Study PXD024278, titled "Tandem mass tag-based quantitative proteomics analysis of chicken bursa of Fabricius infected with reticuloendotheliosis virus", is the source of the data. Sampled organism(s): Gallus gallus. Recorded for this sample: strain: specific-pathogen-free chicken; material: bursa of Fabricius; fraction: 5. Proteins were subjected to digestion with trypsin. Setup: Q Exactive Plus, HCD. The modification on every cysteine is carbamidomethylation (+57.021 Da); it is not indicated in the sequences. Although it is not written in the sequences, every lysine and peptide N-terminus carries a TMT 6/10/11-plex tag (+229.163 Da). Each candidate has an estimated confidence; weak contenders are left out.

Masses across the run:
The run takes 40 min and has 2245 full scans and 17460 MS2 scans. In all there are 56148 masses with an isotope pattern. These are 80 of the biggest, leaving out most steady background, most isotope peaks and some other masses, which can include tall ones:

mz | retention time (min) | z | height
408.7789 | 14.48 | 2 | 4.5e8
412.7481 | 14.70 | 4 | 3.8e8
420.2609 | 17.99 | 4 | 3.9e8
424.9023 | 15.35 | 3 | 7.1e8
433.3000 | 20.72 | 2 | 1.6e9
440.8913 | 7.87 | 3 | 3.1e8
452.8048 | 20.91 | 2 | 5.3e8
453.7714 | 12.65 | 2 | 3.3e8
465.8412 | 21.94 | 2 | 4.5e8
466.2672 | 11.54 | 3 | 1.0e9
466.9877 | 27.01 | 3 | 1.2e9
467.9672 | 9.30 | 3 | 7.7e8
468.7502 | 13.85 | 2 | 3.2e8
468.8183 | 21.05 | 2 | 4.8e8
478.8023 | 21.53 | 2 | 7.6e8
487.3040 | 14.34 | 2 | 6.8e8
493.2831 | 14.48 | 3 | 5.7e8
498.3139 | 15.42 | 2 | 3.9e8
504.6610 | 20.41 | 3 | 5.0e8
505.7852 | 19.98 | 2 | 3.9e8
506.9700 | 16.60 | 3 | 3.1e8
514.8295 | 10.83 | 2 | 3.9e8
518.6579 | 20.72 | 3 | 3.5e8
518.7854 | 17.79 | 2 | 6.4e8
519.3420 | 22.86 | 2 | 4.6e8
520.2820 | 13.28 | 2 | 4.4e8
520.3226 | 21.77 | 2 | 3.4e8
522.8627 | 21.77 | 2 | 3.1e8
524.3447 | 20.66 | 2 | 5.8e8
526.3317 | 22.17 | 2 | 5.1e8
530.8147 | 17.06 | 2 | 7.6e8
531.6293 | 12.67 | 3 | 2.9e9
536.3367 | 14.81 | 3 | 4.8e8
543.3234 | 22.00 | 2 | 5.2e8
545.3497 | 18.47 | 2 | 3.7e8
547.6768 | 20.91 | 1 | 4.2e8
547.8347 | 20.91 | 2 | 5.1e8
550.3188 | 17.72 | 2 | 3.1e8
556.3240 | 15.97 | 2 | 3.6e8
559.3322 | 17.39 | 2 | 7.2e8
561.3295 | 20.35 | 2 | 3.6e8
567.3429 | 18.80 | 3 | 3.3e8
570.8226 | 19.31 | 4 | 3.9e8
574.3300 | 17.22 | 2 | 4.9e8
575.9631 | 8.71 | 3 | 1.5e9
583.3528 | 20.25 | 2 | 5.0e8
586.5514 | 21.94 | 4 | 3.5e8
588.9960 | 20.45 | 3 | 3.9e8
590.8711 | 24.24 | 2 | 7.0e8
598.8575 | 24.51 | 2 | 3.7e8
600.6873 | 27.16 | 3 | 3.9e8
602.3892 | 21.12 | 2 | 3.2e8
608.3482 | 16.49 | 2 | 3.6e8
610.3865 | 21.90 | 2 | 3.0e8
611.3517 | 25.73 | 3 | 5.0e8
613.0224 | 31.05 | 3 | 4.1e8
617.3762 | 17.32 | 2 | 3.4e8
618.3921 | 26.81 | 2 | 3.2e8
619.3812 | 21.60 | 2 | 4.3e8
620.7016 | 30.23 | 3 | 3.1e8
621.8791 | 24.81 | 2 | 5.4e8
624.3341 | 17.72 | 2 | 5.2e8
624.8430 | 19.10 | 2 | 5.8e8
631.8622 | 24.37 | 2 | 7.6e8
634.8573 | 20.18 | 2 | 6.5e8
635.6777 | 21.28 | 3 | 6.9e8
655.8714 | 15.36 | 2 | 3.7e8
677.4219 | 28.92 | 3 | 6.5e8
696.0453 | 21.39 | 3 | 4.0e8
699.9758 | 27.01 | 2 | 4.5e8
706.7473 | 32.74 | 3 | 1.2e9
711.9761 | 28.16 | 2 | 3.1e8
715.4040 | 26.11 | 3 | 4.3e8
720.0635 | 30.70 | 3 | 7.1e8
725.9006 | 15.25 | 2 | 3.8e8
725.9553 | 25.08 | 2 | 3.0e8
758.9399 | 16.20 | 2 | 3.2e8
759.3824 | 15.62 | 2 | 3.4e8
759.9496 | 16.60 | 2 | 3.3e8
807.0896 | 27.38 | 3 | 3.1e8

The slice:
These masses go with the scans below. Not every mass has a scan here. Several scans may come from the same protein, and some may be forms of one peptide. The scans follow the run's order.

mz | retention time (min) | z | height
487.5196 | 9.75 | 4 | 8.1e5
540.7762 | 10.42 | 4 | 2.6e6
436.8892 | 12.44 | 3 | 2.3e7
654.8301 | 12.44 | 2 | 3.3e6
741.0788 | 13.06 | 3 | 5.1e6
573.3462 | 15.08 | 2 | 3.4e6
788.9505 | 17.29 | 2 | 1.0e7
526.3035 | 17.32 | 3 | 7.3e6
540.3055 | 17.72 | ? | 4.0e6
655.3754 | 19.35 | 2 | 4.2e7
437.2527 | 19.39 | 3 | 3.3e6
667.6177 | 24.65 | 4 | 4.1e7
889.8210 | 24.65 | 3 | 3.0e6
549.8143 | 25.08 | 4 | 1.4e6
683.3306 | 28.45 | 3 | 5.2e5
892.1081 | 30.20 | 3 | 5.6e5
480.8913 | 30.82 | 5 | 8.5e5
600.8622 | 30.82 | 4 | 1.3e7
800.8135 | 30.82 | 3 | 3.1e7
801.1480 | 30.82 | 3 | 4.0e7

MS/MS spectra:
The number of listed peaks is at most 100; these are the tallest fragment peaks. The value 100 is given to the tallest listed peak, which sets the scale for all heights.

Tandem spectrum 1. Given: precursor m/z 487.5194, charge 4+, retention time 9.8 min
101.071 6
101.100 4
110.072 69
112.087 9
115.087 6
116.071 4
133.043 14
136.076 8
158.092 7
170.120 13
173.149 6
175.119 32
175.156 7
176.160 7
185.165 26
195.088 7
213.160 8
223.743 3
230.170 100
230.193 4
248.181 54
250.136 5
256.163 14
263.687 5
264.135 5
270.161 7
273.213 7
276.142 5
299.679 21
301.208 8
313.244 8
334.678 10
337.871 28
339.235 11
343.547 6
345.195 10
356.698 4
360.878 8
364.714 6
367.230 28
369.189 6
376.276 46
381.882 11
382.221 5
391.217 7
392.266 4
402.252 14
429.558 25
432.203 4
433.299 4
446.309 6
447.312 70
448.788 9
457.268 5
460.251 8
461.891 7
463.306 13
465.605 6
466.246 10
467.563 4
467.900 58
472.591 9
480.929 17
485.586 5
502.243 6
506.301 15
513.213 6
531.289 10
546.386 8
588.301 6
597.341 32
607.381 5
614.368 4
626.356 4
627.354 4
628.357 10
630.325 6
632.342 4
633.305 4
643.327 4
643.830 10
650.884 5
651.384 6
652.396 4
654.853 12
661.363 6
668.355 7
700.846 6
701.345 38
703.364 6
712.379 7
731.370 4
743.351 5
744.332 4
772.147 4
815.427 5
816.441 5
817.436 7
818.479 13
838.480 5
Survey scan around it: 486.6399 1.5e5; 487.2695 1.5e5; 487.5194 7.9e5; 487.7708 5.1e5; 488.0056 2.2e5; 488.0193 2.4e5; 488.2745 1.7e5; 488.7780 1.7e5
Top candidate: ATHKDCDDVAK
ID confidence: 0.99
From: Armadillo repeat containing 6 (ARMC6, A0A8V1AHQ0)
Interpreted peaks: 376.276 [y1 +K], 447.312 [y2 +A], 546.386 [y3 +V], 301.208 [b1 +A], 402.252 [b2 +T], 270.161 [b3^2+ +H], 448.788 [b4^2+ +K], 506.301 [b5^2+ +D], 337.871 [b5^3+], 391.217 [b6^3+ +C], 643.830 [b7^2+ +D], 429.558 [b7^3+], 701.345 [b8^2+ +D], 467.900 [b8^3+], 815.427 [y10-NH3^2+], 273.213 [a1], 110.072 [imm H], 133.043 [imm C(cam)], 230.170 [cleaved tag]

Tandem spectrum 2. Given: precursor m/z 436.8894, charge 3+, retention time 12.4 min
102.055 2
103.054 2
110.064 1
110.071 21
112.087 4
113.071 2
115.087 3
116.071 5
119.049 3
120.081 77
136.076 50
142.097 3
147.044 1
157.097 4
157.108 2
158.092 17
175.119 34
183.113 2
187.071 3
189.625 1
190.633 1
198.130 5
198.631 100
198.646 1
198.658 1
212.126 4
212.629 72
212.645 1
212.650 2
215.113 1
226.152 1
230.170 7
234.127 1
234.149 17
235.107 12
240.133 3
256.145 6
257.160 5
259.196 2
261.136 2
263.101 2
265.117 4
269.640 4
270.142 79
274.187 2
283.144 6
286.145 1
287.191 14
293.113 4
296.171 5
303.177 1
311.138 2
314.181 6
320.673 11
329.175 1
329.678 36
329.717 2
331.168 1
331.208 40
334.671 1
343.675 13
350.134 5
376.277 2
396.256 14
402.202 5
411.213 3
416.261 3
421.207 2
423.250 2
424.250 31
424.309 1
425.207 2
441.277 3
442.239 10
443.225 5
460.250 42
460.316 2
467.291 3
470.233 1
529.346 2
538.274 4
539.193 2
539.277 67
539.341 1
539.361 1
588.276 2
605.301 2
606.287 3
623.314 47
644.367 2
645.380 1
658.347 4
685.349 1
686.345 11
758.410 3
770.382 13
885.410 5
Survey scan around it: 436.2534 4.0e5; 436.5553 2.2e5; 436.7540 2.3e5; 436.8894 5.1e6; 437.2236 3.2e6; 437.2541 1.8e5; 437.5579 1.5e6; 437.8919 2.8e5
Top candidate: GHDFYEGVR
ID confidence: 0.99
From: 3-hydroxyisobutyryl-CoA hydrolase, mitochondrial (HIBCH, Q5ZJ60)
Interpreted peaks: 175.119 [y1 +R], 274.187 [y2 +V], 331.208 [y3 +G], 460.250 [y4 +E], 623.314 [y5 +Y], 770.382 [y6 +F], 885.410 [y7 +D], 287.191 [b1 +G], 424.250 [b2 +H], 212.629 [b2^2+], 539.277 [b3 +D], 270.142 [b3^2+], 686.345 [b4 +F], 343.675 [b4^2+], 425.207 [b5^2+ +Y], 157.108 [y1-H2O], 158.092 [y1-NH3], 257.160 [y2-NH3], 314.181 [y3-NH3], 442.239 [y4-H2O], 443.225 [y4-NH3], 605.301 [y5-H2O], 606.287 [y5-NH3], 261.136 [b3-H2O^2+], 334.671 [b4-H2O^2+], 259.196 [a1], 396.256 [a2], 658.347 [a4], 157.097 [GV internal], 187.071 [EG internal], 235.107 [DF-CO internal], 263.101 [DF internal], 265.117 [YE-CO internal], 283.144 [FY-CO internal], 293.113 [YE internal], 311.138 [FY internal], 350.134 [YEG internal], 102.055 [imm E], 110.071 [imm H], 112.087 [imm R-NH3], 120.081 [imm F], 136.076 [imm Y], 230.170 [cleaved tag]

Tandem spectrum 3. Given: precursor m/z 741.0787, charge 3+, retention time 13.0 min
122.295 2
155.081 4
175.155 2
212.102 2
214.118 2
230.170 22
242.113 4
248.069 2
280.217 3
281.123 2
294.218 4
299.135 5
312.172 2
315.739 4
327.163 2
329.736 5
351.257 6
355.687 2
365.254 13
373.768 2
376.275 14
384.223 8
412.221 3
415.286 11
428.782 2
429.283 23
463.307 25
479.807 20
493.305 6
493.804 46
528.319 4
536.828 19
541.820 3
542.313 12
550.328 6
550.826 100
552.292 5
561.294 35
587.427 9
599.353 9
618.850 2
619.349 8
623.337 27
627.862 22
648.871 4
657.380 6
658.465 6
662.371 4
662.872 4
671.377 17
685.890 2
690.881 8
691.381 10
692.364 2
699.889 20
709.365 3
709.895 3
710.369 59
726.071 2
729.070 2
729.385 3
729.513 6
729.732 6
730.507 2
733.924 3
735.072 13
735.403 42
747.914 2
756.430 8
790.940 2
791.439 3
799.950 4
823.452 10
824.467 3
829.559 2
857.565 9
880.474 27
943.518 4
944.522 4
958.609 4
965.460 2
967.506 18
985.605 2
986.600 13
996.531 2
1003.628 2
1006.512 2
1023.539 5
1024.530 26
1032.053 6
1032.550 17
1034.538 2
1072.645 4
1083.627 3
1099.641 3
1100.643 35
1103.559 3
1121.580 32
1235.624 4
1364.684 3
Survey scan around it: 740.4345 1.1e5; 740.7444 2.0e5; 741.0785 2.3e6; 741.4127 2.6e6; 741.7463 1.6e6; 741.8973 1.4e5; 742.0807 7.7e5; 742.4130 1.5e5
Top candidate: KAAQENPGSGLSCSK
ID confidence: 0.99
From: NADB-LER3 (NADB-LER3, F1N9C1)
Interpreted peaks: 376.275 [y1 +K], 463.307 [y2 +S], 623.337 [y3 +C], 312.172 [y3^2+], 710.369 [y4 +S], 355.687 [y4^2+], 823.452 [y5 +L], 880.474 [y6 +G], 967.506 [y7 +S], 1024.530 [y8 +G], 1121.580 [y9 +P], 561.294 [y9^2+], 1235.624 [y10 +N], 587.427 [b1 +K], 294.218 [b1^2+], 658.465 [b2 +A], 329.736 [b2^2+], 365.254 [b3^2+ +A], 857.565 [b4 +Q], 429.283 [b4^2+], 986.600 [b5 +E], 493.804 [b5^2+], 1100.643 [b6 +N], 550.826 [b6^2+], 599.353 [b7^2+ +P], 627.862 [b8^2+ +G], 671.377 [b9^2+ +S], 699.889 [b10^2+ +G], 756.430 [b11^2+ +L], 799.950 [b12^2+ +S], 692.364 [y4-H2O], 1006.512 [y8-H2O], 1103.559 [y9-H2O], 552.292 [y9-H2O^2+], 1083.627 [b6-NH3], 541.820 [b6-H2O^2+], 542.313 [b6-NH3^2+], 619.349 [b8-NH3^2+], 662.371 [b9-H2O^2+], 662.872 [b9-NH3^2+], 690.881 [b10-H2O^2+], 691.381 [b10-NH3^2+], 747.914 [b11-NH3^2+], 790.940 [b12-H2O^2+], 791.439 [b12-NH3^2+], 829.559 [a4], 958.609 [a5], 1072.645 [a6], 735.072 [precursor-H2O^3+], 735.403 [precursor-NH3^3+], 155.081 [PG internal], 212.102 [NP internal], 242.113 [PGS internal], 248.069 [SC internal], 299.135 [PGSG internal], 412.221 [PGSGL internal], 230.170 [cleaved tag]

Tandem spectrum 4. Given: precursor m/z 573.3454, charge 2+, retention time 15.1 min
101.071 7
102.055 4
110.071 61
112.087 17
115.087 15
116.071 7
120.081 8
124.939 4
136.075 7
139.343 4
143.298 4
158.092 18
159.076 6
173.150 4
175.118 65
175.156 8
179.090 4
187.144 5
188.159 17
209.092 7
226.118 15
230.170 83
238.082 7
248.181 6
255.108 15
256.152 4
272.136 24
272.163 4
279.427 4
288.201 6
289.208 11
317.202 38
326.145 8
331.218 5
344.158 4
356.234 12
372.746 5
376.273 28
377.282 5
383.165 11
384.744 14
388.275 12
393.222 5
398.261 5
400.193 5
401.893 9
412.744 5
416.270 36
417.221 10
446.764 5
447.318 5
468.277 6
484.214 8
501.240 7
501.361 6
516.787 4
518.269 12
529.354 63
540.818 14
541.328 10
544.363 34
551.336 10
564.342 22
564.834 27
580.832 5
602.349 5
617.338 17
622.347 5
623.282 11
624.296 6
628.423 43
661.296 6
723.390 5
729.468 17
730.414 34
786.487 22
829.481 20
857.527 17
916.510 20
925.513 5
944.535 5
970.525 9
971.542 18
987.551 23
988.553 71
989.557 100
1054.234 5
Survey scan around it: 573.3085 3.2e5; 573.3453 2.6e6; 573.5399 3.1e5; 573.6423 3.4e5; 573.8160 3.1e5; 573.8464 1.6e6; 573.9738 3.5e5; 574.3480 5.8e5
Top candidate: SVLVTGANR
ID confidence: 0.99
From: NADB-LER3 (NADB-LER3, F1N9C1)
Interpreted peaks: 175.118 [y1 +R], 417.221 [y4 +GAN], 518.269 [y5 +T], 617.338 [y6 +V], 730.414 [y7 +L], 829.481 [y8 +V], 317.202 [b1 +S], 416.270 [b2 +V], 529.354 [b3 +L], 628.423 [b4 +V], 729.468 [b5 +T], 786.487 [b6 +G], 857.527 [b7 +A], 158.092 [y1-NH3], 272.136 [y2-NH3], 400.193 [y4-NH3], 501.240 [y5-NH3], 398.261 [b2-H2O], 289.208 [a1], 388.275 [a2], 501.361 [a3], 564.342 [precursor-H2O^2+], 564.834 [precursor-NH3^2+], 344.158 [TGAN internal], 112.087 [imm R-NH3], 230.170 [cleaved tag]

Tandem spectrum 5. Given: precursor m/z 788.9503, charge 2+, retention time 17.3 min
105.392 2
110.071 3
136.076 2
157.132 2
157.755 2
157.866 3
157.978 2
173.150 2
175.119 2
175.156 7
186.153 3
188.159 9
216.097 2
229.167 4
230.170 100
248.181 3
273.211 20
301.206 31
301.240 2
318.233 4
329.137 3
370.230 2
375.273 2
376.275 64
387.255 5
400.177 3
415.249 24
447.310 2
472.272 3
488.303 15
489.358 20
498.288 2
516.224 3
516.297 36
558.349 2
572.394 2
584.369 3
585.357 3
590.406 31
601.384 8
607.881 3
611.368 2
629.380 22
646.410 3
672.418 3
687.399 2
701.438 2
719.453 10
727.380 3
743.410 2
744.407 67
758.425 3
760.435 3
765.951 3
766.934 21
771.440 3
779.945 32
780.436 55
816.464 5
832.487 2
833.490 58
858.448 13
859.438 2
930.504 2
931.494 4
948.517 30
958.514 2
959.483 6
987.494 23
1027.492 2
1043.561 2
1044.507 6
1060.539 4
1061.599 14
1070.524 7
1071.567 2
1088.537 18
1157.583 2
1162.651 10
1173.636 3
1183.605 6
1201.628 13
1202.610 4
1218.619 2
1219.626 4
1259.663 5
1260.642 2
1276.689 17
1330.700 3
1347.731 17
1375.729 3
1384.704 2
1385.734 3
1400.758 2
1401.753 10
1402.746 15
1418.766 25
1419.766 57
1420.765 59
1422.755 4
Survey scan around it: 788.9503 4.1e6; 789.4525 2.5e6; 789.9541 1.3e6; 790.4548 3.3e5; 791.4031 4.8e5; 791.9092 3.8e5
Top candidate: ANTIDNETLK
ID confidence: 0.99
From: NADB-LER3 (NADB-LER3, F1N9C1)
Interpreted peaks: 376.275 [y1 +K], 489.358 [y2 +L], 590.406 [y3 +T], 719.453 [y4 +E], 833.490 [y5 +N], 948.517 [y6 +D], 1061.599 [y7 +I], 1162.651 [y8 +T], 1276.689 [y9 +N], 301.206 [b1 +A], 415.249 [b2 +N], 516.297 [b3 +T], 629.380 [b4 +I], 744.407 [b5 +D], 858.448 [b6 +N], 987.494 [b7 +E], 1088.537 [b8 +T], 1201.628 [b9 +L], 572.394 [y3-H2O], 701.438 [y4-H2O], 816.464 [y5-NH3], 930.504 [y6-H2O], 931.494 [y6-NH3], 1259.663 [y9-NH3], 498.288 [b3-H2O], 611.368 [b4-H2O], 727.380 [b5-NH3], 1070.524 [b8-H2O], 1183.605 [b9-H2O], 273.211 [a1], 387.255 [a2], 488.303 [a3], 601.384 [a4], 1060.539 [a8], 1173.636 [a9], 779.945 [precursor-H2O^2+], 780.436 [precursor-NH3^2+], 216.097 [NT internal], 230.170 [cleaved tag]

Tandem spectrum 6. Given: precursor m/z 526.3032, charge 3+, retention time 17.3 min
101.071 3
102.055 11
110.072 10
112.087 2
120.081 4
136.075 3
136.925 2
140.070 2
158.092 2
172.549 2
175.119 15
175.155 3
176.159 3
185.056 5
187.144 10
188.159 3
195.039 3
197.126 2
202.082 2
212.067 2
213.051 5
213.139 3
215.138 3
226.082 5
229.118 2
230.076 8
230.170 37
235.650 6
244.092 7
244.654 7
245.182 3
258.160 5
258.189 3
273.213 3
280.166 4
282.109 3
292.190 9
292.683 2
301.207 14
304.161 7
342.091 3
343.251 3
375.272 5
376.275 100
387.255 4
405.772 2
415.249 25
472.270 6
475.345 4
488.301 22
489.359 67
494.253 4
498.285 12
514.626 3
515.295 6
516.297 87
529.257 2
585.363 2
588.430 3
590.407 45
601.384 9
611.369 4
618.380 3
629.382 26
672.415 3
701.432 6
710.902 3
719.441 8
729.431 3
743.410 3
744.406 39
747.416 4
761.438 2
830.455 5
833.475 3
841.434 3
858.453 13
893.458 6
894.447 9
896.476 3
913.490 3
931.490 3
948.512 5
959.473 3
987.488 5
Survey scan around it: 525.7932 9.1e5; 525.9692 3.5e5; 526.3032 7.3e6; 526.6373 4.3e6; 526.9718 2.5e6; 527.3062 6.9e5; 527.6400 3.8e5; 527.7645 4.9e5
The same neutral mass as scan 5, in a different charge state and at about the same time. The peaks in common include scan 5's b4, b5, b6, b7, y1, y2, y3 and y6.
Top candidate: ANTIDNETLK
ID confidence: 0.99
From: NADB-LER3 (NADB-LER3, F1N9C1)
Interpreted peaks: 376.275 [y1 +K], 489.359 [y2 +L], 245.182 [y2^2+], 590.407 [y3 +T], 948.512 [y6 +DNE], 301.207 [b1 +A], 415.249 [b2 +N], 516.297 [b3 +T], 629.382 [b4 +I], 744.406 [b5 +D], 858.453 [b6 +N], 987.488 [b7 +E], 701.432 [y4-H2O], 931.490 [y6-NH3], 498.285 [b3-H2O], 611.369 [b4-H2O], 273.213 [a1], 387.255 [a2], 488.301 [a3], 601.384 [a4], 830.455 [a6], 187.144 [TI-CO internal], 197.126 [TI-H2O internal], 202.082 [DN-CO internal], 215.138 [TI internal], 226.082 [NE-H2O internal], 229.118 [ID internal], 230.076 [DN internal], 244.092 [NE internal], 102.055 [imm E], 230.170 [cleaved tag]

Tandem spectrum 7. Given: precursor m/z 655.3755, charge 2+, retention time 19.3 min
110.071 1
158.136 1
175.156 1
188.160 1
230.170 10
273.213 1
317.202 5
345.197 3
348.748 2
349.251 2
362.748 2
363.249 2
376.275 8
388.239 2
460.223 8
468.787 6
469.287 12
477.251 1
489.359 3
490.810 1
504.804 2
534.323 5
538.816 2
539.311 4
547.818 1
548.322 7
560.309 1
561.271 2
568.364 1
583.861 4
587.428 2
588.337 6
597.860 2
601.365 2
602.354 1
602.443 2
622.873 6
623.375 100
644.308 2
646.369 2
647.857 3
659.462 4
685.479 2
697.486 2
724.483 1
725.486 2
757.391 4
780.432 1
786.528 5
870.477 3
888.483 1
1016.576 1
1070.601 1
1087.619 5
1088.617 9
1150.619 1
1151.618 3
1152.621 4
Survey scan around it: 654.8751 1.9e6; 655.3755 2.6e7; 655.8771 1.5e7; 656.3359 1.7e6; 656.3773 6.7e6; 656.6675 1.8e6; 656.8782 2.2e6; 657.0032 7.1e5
Top candidate: DDTM(+15.99)LLK
ID confidence: 0.90
From: 60 kDa heat shock protein, mitochondrial (HSPD1, Q5ZL72)
Interpreted peaks: 376.275 [y1 +K], 489.359 [y2 +L], 602.443 [y3 +L], 345.197 [b1 +D], 460.223 [b2 +D], 561.271 [b3 +T], 685.479 [y4-CH4SO], 786.528 [y5-CH4SO], 644.308 [b4-CH4SO], 757.391 [b5-CH4SO], 870.477 [b6-CH4SO], 317.202 [a1], 623.375 [precursor-CH4SO^2+], 646.369 [precursor-H2O^2+], 230.170 [cleaved tag]

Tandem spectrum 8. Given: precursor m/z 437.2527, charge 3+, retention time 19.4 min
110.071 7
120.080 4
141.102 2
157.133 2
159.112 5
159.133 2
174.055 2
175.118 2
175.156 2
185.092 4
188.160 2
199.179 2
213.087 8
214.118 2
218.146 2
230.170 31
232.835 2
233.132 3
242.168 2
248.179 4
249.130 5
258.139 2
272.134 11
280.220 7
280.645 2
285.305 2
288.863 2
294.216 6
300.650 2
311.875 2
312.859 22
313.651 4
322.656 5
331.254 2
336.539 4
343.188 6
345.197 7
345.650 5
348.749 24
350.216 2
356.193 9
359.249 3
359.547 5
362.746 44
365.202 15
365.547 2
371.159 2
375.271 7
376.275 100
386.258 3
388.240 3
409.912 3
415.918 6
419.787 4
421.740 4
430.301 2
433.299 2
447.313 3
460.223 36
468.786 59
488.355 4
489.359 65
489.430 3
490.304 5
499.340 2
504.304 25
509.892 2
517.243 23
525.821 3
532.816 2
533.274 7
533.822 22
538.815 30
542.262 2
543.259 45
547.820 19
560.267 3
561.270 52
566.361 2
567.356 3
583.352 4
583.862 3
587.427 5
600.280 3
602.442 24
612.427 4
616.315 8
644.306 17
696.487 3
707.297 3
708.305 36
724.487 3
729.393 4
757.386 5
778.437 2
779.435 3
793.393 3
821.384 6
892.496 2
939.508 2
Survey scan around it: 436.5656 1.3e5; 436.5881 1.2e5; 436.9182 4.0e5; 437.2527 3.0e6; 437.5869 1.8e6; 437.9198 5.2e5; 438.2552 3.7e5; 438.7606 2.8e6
Same neutral mass as scan 7, at another charge and at about the same time. The peaks in common include scan 7's b1, b2, b3, y1, y2 and y3.
Top candidate: DDTM(+15.99)LLK
ID confidence: 0.99
From: 60 kDa heat shock protein, mitochondrial (HSPD1, Q5ZL72)
Interpreted peaks: 376.275 [y1 +K], 489.359 [y2 +L], 602.442 [y3 +L], 345.197 [b1 +D], 460.223 [b2 +D], 561.270 [b3 +T], 708.305 [b4 +M(+15.99)], 821.384 [b5 +L], 359.249 [y1-NH3], 543.259 [b3-H2O], 644.306 [b4-CH4SO], 757.386 [b5-CH4SO], 533.274 [a3], 793.393 [a5], 415.918 [precursor-CH4SO^3+], 230.170 [cleaved tag]

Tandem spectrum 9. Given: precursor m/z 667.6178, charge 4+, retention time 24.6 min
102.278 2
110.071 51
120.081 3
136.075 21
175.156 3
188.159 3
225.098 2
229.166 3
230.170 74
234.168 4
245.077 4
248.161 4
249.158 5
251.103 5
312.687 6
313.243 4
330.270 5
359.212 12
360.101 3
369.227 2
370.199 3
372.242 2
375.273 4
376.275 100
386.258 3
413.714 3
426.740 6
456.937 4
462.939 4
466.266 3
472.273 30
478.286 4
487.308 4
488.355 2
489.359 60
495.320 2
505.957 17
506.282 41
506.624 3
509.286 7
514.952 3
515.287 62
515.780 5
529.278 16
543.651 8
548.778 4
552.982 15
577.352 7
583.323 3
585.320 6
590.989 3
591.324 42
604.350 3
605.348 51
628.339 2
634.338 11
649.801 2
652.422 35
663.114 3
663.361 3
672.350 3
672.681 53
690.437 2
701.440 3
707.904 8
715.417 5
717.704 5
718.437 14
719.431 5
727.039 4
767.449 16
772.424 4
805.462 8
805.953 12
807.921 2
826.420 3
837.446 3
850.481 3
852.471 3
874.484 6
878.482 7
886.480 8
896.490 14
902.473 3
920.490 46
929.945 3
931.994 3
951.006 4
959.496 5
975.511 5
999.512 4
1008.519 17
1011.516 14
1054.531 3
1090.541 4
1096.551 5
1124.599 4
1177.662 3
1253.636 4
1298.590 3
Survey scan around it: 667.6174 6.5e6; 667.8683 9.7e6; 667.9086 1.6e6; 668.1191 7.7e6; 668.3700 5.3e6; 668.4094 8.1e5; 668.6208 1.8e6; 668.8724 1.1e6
Top candidate: EFVISDHKELDEDYIK
ID confidence: 0.99
From: Coactosin-like protein (COTL1, C7G537)
Interpreted peaks: 376.275 [y1 +K], 489.359 [y2 +I], 652.422 [y3 +Y], 767.449 [y4 +D], 896.490 [y5 +E], 1011.516 [y6 +D], 1124.599 [y7 +L], 1253.636 [y8 +E], 805.953 [y9^2+ +K], 874.484 [y10^2+ +H], 583.323 [y10^3+], 931.994 [y11^2+ +D], 975.511 [y12^2+ +S], 359.212 [b1 +E], 506.282 [b2 +F], 605.348 [b3 +V], 718.437 [b4 +I], 805.462 [b5 +S], 920.490 [b6 +D], 529.278 [b7^2+ +H], 707.904 [b8^2+ +K], 472.273 [b8^3+], 772.424 [b9^2+ +E], 515.287 [b9^3+], 552.982 [b10^3+ +L], 886.480 [b11^2+ +D], 591.324 [b11^3+], 951.006 [b12^2+ +E], 634.338 [b12^3+], 1008.519 [b13^2+ +D], 672.681 [b13^3+], 727.039 [b14^3+ +Y], 878.482 [y5-H2O], 902.473 [b6-H2O], 999.512 [b13-H2O^2+], 478.286 [a2], 577.352 [a3], 690.437 [a4], 663.114 [precursor-H2O^4+], 663.361 [precursor-NH3^4+], 245.077 [DE internal], 360.101 [DED internal], 487.308 [KE internal], 495.320 [HK internal], 715.417 [KELD internal], 110.071 [imm H], 120.081 [imm F], 136.075 [imm Y], 230.170 [cleaved tag]

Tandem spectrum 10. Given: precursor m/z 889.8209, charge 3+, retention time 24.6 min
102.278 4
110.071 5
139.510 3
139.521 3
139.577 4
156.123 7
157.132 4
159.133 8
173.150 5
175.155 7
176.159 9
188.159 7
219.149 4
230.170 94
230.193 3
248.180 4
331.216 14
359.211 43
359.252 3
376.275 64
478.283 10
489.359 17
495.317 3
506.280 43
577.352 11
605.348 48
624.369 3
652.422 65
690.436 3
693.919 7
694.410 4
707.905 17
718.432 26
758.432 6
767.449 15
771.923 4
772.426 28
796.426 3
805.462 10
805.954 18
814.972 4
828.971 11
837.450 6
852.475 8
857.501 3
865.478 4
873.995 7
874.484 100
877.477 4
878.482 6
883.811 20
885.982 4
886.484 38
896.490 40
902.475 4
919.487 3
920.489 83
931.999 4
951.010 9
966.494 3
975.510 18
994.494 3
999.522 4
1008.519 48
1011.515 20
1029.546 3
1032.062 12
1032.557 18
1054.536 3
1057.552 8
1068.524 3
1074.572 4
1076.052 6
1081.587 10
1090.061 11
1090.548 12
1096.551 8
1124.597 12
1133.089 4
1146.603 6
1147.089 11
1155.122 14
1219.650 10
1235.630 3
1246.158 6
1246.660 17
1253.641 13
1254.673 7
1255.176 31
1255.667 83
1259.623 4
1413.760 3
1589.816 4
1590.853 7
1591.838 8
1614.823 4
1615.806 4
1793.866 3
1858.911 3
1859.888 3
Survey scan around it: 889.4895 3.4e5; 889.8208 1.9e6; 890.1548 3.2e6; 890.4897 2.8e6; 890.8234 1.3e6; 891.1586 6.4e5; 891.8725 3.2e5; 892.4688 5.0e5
The same neutral mass as scan 9, at another charge and at about the same time. Shared peaks include that scan's y5, y6, y7, y8, y9^2+, y10^2+, y11^2+ and y12^2+.
Top candidate: EFVISDHKELDEDYIK
ID confidence: 0.99
From: Coactosin-like protein (COTL1, C7G537)
Interpreted peaks: 376.275 [y1 +K], 489.359 [y2 +I], 652.422 [y3 +Y], 767.449 [y4 +D], 896.490 [y5 +E], 1011.515 [y6 +D], 1124.597 [y7 +L], 1253.641 [y8 +E], 805.954 [y9^2+ +K], 874.484 [y10^2+ +H], 931.999 [y11^2+ +D], 975.510 [y12^2+ +S], 1032.062 [y13^2+ +I], 1081.587 [y14^2+ +V], 1155.122 [y15^2+ +F], 359.211 [b1 +E], 506.280 [b2 +F], 605.348 [b3 +V], 718.432 [b4 +I], 805.462 [b5 +S], 920.489 [b6 +D], 1057.552 [b7 +H], 707.905 [b8^2+ +K], 772.426 [b9^2+ +E], 828.971 [b10^2+ +L], 886.484 [b11^2+ +D], 951.010 [b12^2+ +E], 1008.519 [b13^2+ +D], 359.252 [y1-NH3], 878.482 [y5-H2O], 994.494 [y6-NH3], 1235.630 [y8-H2O], 865.478 [y10-H2O^2+], 902.475 [b6-H2O], 877.477 [b11-H2O^2+], 999.522 [b13-H2O^2+], 331.216 [a1], 478.283 [a2], 577.352 [a3], 690.436 [a4], 883.811 [precursor-H2O^3+], 624.369 [HKE internal], 110.071 [imm H], 230.170 [cleaved tag], 1032.557 [y13^2+ 13C]

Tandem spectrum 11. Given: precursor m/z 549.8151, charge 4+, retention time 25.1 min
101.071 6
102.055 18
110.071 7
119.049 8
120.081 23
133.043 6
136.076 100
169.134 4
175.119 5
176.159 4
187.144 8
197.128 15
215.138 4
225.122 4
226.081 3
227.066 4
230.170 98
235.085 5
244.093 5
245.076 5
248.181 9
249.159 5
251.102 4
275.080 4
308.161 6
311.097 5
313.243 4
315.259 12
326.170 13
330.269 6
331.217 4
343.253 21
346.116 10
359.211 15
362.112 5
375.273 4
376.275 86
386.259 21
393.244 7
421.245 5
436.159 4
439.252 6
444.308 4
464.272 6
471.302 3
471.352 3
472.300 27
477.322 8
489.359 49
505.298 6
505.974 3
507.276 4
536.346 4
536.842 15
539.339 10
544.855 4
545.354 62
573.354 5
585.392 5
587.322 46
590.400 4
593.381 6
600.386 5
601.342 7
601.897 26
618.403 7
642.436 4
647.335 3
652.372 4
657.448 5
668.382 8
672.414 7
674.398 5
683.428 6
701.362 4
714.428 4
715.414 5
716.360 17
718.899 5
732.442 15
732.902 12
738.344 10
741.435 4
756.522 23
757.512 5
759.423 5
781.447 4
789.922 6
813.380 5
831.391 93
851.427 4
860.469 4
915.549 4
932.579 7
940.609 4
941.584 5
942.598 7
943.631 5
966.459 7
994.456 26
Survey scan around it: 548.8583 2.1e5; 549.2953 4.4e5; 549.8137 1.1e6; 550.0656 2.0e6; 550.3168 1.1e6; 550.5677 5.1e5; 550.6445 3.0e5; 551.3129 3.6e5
Top candidate: ELDEDYIKNELK
ID confidence: 0.99
From: Coactosin-like protein (COTL1, C7G537)
Interpreted peaks: 376.275 [y1 +K], 489.359 [y2 +L], 618.403 [y3 +E], 732.442 [y4 +N], 545.354 [y5^2+ +K], 601.897 [y6^2+ +I], 683.428 [y7^2+ +Y], 359.211 [b1 +E], 472.300 [b2 +L], 587.322 [b3 +D], 716.360 [b4 +E], 831.391 [b5 +D], 994.456 [b6 +Y], 732.902 [b8^2+ +IK], 789.922 [b9^2+ +N], 600.386 [y3-H2O], 714.428 [y4-H2O], 715.414 [y4-NH3], 536.346 [y5-H2O^2+], 536.842 [y5-NH3^2+], 593.381 [y6-NH3^2+], 813.380 [b5-H2O], 331.217 [a1], 966.459 [a6], 226.081 [NE-H2O internal], 227.066 [DE-H2O internal], 244.093 [NE internal], 245.076 [DE internal], 585.392 [IKN internal], 102.055 [imm E], 136.076 [imm Y], 230.170 [cleaved tag]

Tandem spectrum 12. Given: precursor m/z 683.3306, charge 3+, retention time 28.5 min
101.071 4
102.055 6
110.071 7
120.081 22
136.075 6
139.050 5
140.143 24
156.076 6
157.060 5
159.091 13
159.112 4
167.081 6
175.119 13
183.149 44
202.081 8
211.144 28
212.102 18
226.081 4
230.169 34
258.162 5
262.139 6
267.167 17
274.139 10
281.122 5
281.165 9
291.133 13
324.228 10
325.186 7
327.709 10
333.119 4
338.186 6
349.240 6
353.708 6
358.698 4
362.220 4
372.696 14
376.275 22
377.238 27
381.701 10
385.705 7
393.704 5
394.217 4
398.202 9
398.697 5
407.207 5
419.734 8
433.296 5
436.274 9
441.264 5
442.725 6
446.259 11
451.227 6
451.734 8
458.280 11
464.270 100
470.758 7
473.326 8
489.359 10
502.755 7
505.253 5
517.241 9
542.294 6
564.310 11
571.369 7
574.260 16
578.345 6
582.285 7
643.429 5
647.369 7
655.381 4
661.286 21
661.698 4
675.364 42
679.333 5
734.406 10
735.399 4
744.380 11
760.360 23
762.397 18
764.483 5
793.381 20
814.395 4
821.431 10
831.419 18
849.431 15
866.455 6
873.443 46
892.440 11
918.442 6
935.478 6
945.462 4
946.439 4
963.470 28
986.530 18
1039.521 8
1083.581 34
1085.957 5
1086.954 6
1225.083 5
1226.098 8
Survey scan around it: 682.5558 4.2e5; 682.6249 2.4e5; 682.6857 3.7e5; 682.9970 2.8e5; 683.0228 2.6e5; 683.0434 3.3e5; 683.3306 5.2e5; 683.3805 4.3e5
Top candidate: not identified

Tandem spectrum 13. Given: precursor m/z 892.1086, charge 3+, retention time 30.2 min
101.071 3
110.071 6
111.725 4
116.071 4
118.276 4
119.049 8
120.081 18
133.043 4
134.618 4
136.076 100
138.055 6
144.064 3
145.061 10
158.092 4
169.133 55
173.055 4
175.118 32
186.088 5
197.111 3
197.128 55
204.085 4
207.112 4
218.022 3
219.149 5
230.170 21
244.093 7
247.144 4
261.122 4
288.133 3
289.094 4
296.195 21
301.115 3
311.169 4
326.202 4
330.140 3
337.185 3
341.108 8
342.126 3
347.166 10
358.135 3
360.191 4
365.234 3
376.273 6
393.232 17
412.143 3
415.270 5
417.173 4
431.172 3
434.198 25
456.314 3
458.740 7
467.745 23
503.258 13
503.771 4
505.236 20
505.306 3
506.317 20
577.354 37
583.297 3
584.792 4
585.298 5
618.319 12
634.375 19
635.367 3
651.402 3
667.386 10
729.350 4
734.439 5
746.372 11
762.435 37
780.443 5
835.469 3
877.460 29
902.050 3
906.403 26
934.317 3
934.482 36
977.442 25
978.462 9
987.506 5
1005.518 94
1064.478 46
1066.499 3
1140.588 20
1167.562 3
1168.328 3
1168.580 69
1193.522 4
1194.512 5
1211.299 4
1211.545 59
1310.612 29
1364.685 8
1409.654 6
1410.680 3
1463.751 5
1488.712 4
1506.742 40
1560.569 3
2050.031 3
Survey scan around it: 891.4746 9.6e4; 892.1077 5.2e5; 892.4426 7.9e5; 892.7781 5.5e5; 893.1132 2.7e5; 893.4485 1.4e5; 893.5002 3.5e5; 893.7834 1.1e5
Top candidate: YLAGQN(+0.98)GAYPVVFSACQLASGDR
ID confidence: 0.99
From: Armadillo repeat containing 6 (ARMC6, A0A8V1AHQ0)
Interpreted peaks: 175.118 [y1 +R], 347.166 [y3 +GD], 434.198 [y4 +S], 505.236 [y5 +A], 618.319 [y6 +L], 746.372 [y7 +Q], 906.403 [y8 +C], 977.442 [y9 +A], 1064.478 [y10 +S], 1211.545 [y11 +F], 1310.612 [y12 +V], 1506.742 [y14 +PV], 393.232 [b1 +Y], 506.317 [b2 +L], 577.354 [b3 +A], 634.375 [b4 +G], 762.435 [b5 +Q], 877.460 [b6 +N(+0.98)], 934.482 [b7 +G], 1005.518 [b8 +A], 1168.580 [b9 +Y], 158.092 [y1-NH3], 330.140 [y3-NH3], 417.173 [y4-NH3], 729.350 [y7-NH3], 1194.512 [y11-NH3], 1488.712 [y14-H2O], 987.506 [b8-H2O], 365.234 [a1], 734.439 [a5], 1140.588 [a9], 145.061 [SG internal], 169.133 [PV-CO internal], 173.055 [N(+0.98)G internal], 186.088 [GQ internal], 197.128 [PV internal], 219.149 [VF-CO internal], 244.093 [QN(+0.98) internal], 247.144 [VF internal], 261.122 [YP internal], 289.094 [CQ internal], 296.195 [PVV internal], 301.115 [GQN(+0.98) internal], 358.135 [GQN(+0.98)G internal], 360.191 [YPV internal], 101.071 [imm Q], 120.081 [imm F], 133.043 [imm C(cam)], 136.076 [imm Y], 230.170 [cleaved tag]

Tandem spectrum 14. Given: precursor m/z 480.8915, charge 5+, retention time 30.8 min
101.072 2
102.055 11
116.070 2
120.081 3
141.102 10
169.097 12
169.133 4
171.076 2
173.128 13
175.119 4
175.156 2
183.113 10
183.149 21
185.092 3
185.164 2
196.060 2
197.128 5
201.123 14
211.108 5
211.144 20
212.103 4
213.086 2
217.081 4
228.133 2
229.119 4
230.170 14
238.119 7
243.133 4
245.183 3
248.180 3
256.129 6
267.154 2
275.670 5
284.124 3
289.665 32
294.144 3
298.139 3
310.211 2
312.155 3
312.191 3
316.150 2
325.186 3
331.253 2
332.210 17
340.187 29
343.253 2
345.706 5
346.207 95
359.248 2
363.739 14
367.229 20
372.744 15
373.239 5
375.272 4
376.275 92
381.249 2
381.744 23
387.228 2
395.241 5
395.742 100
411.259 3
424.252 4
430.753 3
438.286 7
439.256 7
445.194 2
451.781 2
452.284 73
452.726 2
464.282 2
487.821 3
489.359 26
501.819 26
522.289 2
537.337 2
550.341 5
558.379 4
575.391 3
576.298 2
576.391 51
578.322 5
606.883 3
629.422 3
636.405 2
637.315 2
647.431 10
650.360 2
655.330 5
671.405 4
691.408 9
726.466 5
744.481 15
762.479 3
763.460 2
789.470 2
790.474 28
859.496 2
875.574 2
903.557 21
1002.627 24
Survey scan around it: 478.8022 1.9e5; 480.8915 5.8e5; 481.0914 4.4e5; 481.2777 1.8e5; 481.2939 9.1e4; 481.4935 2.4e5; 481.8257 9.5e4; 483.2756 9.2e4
Top candidate: HPNLVIVPLEVTDPASIK
ID confidence: 0.99
From: NADB-LER3 (NADB-LER3, F1N9C1)
Interpreted peaks: 376.275 [y1 +K], 489.359 [y2 +I], 245.183 [y2^2+], 576.391 [y3 +S], 647.431 [y4 +A], 744.481 [y5 +P], 372.744 [y5^2+], 367.229 [b1 +H], 464.282 [b2 +P], 578.322 [b3 +N], 289.665 [b3^2+], 691.408 [b4 +L], 346.207 [b4^2+], 790.474 [b5 +V], 395.742 [b5^2+], 903.557 [b6 +I], 452.284 [b6^2+], 1002.627 [b7 +V], 501.819 [b7^2+], 550.341 [b8^2+ +P], 606.883 [b9^2+ +L], 671.405 [b10^2+ +E], 359.248 [y1-NH3], 558.379 [y3-H2O], 629.422 [y4-H2O], 726.466 [y5-H2O], 363.739 [y5-H2O^2+], 387.228 [b5-NH3^2+], 762.479 [a5], 141.102 [PA-CO internal], 169.097 [PA internal], 169.133 [VP-CO internal], 173.128 [VT-CO internal], 183.113 [VT-H2O internal], 183.149 [PL-CO internal], 185.092 [DP-CO internal], 197.128 [VP internal], 201.123 [VT internal], 211.108 [EV-H2O internal], 211.144 [PL internal], 212.103 [PN internal], 213.086 [DP internal], 217.081 [TD internal], 228.133 [NL internal], 229.119 [EV internal], 238.119 [PAS-H2O internal], 243.133 [LE internal], 256.129 [PAS internal], 284.124 [DPA internal], 298.139 [VTD-H2O internal], 310.211 [IVP internal], 316.150 [VTD internal], 325.186 [PNL internal], 340.187 [PLE internal], 424.252 [PNLV internal], 439.256 [VPLE internal], 445.194 [EVTD internal], 537.337 [PNLVI internal], 636.405 [PNLVIV internal], 655.330 [PLEVTD internal], 102.055 [imm E], 230.170 [cleaved tag]

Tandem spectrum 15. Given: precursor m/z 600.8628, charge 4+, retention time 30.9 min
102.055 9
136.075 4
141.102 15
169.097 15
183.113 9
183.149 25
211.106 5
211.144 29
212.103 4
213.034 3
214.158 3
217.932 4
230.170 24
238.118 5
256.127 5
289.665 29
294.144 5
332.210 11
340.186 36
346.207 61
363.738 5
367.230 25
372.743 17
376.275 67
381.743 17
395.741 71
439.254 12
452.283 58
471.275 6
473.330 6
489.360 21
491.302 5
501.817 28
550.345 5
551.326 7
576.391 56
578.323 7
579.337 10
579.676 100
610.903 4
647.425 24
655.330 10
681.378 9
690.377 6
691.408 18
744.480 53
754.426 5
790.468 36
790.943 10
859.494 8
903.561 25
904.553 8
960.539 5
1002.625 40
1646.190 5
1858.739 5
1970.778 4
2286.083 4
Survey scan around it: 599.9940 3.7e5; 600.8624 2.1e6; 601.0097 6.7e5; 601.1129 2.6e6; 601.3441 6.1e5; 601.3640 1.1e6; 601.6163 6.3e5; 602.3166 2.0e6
The same neutral mass as scan 14, in a different charge state and at about the same time. The peaks in common include scan 14's b7^2+, b8^2+, y1, y2, y3, y4, y5 and y5^2+.
Top candidate: HPNLVIVPLEVTDPASIK
ID confidence: 0.99
From: NADB-LER3 (NADB-LER3, F1N9C1)
Interpreted peaks: 376.275 [y1 +K], 489.360 [y2 +I], 576.391 [y3 +S], 647.425 [y4 +A], 744.480 [y5 +P], 372.743 [y5^2+], 367.230 [b1 +H], 578.323 [b3 +PN], 289.665 [b3^2+], 691.408 [b4 +L], 346.207 [b4^2+], 790.468 [b5 +V], 395.741 [b5^2+], 903.561 [b6 +I], 452.283 [b6^2+], 1002.625 [b7 +V], 501.817 [b7^2+], 550.345 [b8^2+ +P], 363.738 [y5-H2O^2+], 141.102 [PA-CO internal], 169.097 [PA internal], 183.149 [PL-CO internal], 211.144 [PL internal], 212.103 [PN internal], 238.118 [PAS-H2O internal], 256.127 [PAS internal], 340.186 [PLE internal], 439.254 [VPLE internal], 655.330 [PLEVTD internal], 102.055 [imm E], 230.170 [cleaved tag]

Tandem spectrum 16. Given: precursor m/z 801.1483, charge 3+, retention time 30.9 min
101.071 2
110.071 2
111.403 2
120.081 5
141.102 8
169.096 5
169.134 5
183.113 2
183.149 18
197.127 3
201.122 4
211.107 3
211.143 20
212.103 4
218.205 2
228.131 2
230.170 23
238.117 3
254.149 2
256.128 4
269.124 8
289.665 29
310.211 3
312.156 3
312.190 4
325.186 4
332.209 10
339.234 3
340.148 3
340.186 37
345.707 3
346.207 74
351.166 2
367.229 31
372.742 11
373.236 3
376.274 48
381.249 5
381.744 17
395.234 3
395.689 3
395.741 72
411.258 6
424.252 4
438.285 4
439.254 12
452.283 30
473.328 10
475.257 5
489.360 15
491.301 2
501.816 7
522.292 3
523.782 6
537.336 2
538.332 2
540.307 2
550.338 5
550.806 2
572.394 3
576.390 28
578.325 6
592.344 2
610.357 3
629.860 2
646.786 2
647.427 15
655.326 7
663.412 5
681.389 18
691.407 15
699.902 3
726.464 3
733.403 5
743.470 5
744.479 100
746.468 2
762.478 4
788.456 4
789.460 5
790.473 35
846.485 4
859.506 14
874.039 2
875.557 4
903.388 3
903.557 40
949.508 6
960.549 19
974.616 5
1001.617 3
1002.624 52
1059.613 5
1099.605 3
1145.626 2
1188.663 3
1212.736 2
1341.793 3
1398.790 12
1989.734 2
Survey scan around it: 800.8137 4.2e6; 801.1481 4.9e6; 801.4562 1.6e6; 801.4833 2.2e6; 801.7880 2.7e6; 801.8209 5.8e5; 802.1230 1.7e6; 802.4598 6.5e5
Top candidate: HPNLVIVPLEVTDPASIK via the M+1 peak
ID confidence: 0.99
From: NADB-LER3 (NADB-LER3, F1N9C1)
Interpreted peaks: 376.274 [y1 +K], 489.360 [y2 +I], 576.390 [y3 +S], 647.427 [y4 +A], 744.479 [y5 +P], 372.742 [y5^2+], 859.506 [y6 +D], 960.549 [y7 +T], 1059.613 [y8 +V], 1188.663 [y9 +E], 1398.790 [y11 +PL], 699.902 [y11^2+], 367.229 [b1 +H], 578.325 [b3 +PN], 289.665 [b3^2+], 691.407 [b4 +L], 346.207 [b4^2+], 790.473 [b5 +V], 395.741 [b5^2+], 903.557 [b6 +I], 452.283 [b6^2+], 1002.624 [b7 +V], 501.816 [b7^2+], 550.338 [b8^2+ +P], 1341.793 [b10 +LE], 726.464 [y5-H2O], 339.234 [a1], 663.412 [a4], 762.478 [a5], 875.557 [a6], 141.102 [PA-CO internal], 169.096 [PA internal], 169.134 [VP-CO internal], 183.113 [VT-H2O internal], 183.149 [PL-CO internal], 197.127 [VP internal], 201.122 [VT internal], 211.143 [PL internal], 212.103 [PN internal], 238.117 [PAS-H2O internal], 256.128 [PAS internal], 310.211 [IVP internal], 325.186 [PNL internal], 340.186 [PLE internal], 424.252 [PNLV internal], 439.254 [VPLE internal], 537.336 [PNLVI internal], 655.326 [PLEVTD internal], 110.071 [imm H], 230.170 [cleaved tag]

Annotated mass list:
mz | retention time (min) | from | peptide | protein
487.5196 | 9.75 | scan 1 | ATHKDCDDVAK | ARMC6
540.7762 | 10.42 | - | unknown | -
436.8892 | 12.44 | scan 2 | GHDFYEGVR | HIBCH
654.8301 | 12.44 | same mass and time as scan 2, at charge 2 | GHDFYEGVR | HIBCH
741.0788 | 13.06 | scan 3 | KAAQENPGSGLSCSK | NADB-LER3
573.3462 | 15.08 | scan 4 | SVLVTGANR | NADB-LER3
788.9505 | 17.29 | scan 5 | ANTIDNETLK | NADB-LER3
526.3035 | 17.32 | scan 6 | ANTIDNETLK | NADB-LER3
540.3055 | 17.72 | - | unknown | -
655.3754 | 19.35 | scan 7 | DDTM(+15.99)LLK | HSPD1
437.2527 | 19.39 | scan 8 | DDTM(+15.99)LLK | HSPD1
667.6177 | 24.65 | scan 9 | EFVISDHKELDEDYIK | COTL1
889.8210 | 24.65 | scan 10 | EFVISDHKELDEDYIK | COTL1
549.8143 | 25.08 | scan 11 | ELDEDYIKNELK | COTL1
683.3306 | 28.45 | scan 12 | unknown | -
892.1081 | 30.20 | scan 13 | YLAGQN(+0.98)GAYPVVFSACQLASGDR | ARMC6
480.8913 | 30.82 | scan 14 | HPNLVIVPLEVTDPASIK | NADB-LER3
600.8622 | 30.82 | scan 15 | HPNLVIVPLEVTDPASIK | NADB-LER3
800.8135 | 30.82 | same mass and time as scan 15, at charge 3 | HPNLVIVPLEVTDPASIK | NADB-LER3
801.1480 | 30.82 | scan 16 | HPNLVIVPLEVTDPASIK via the M+1 peak | NADB-LER3

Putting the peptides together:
- Scans 1 and 13: 2 peptides of Armadillo repeat containing 6 (ARMC6, A0A8V1AHQ0). These scans cover residues 142-164 and 470-480 of its 505 residues.
- Scans 3, 4, 5, 6, 14, 15 and 16: 4 peptides of NADB-LER3 (NADB-LER3, F1N9C1). These scans cover residues 8-16, 58-75, 102-111 and 137-151 of its 259 residues.
- Scans 9, 10 and 11: 2 peptides of Coactosin-like protein (COTL1, C7G537). These scans cover residues 111-130 of its 142 residues.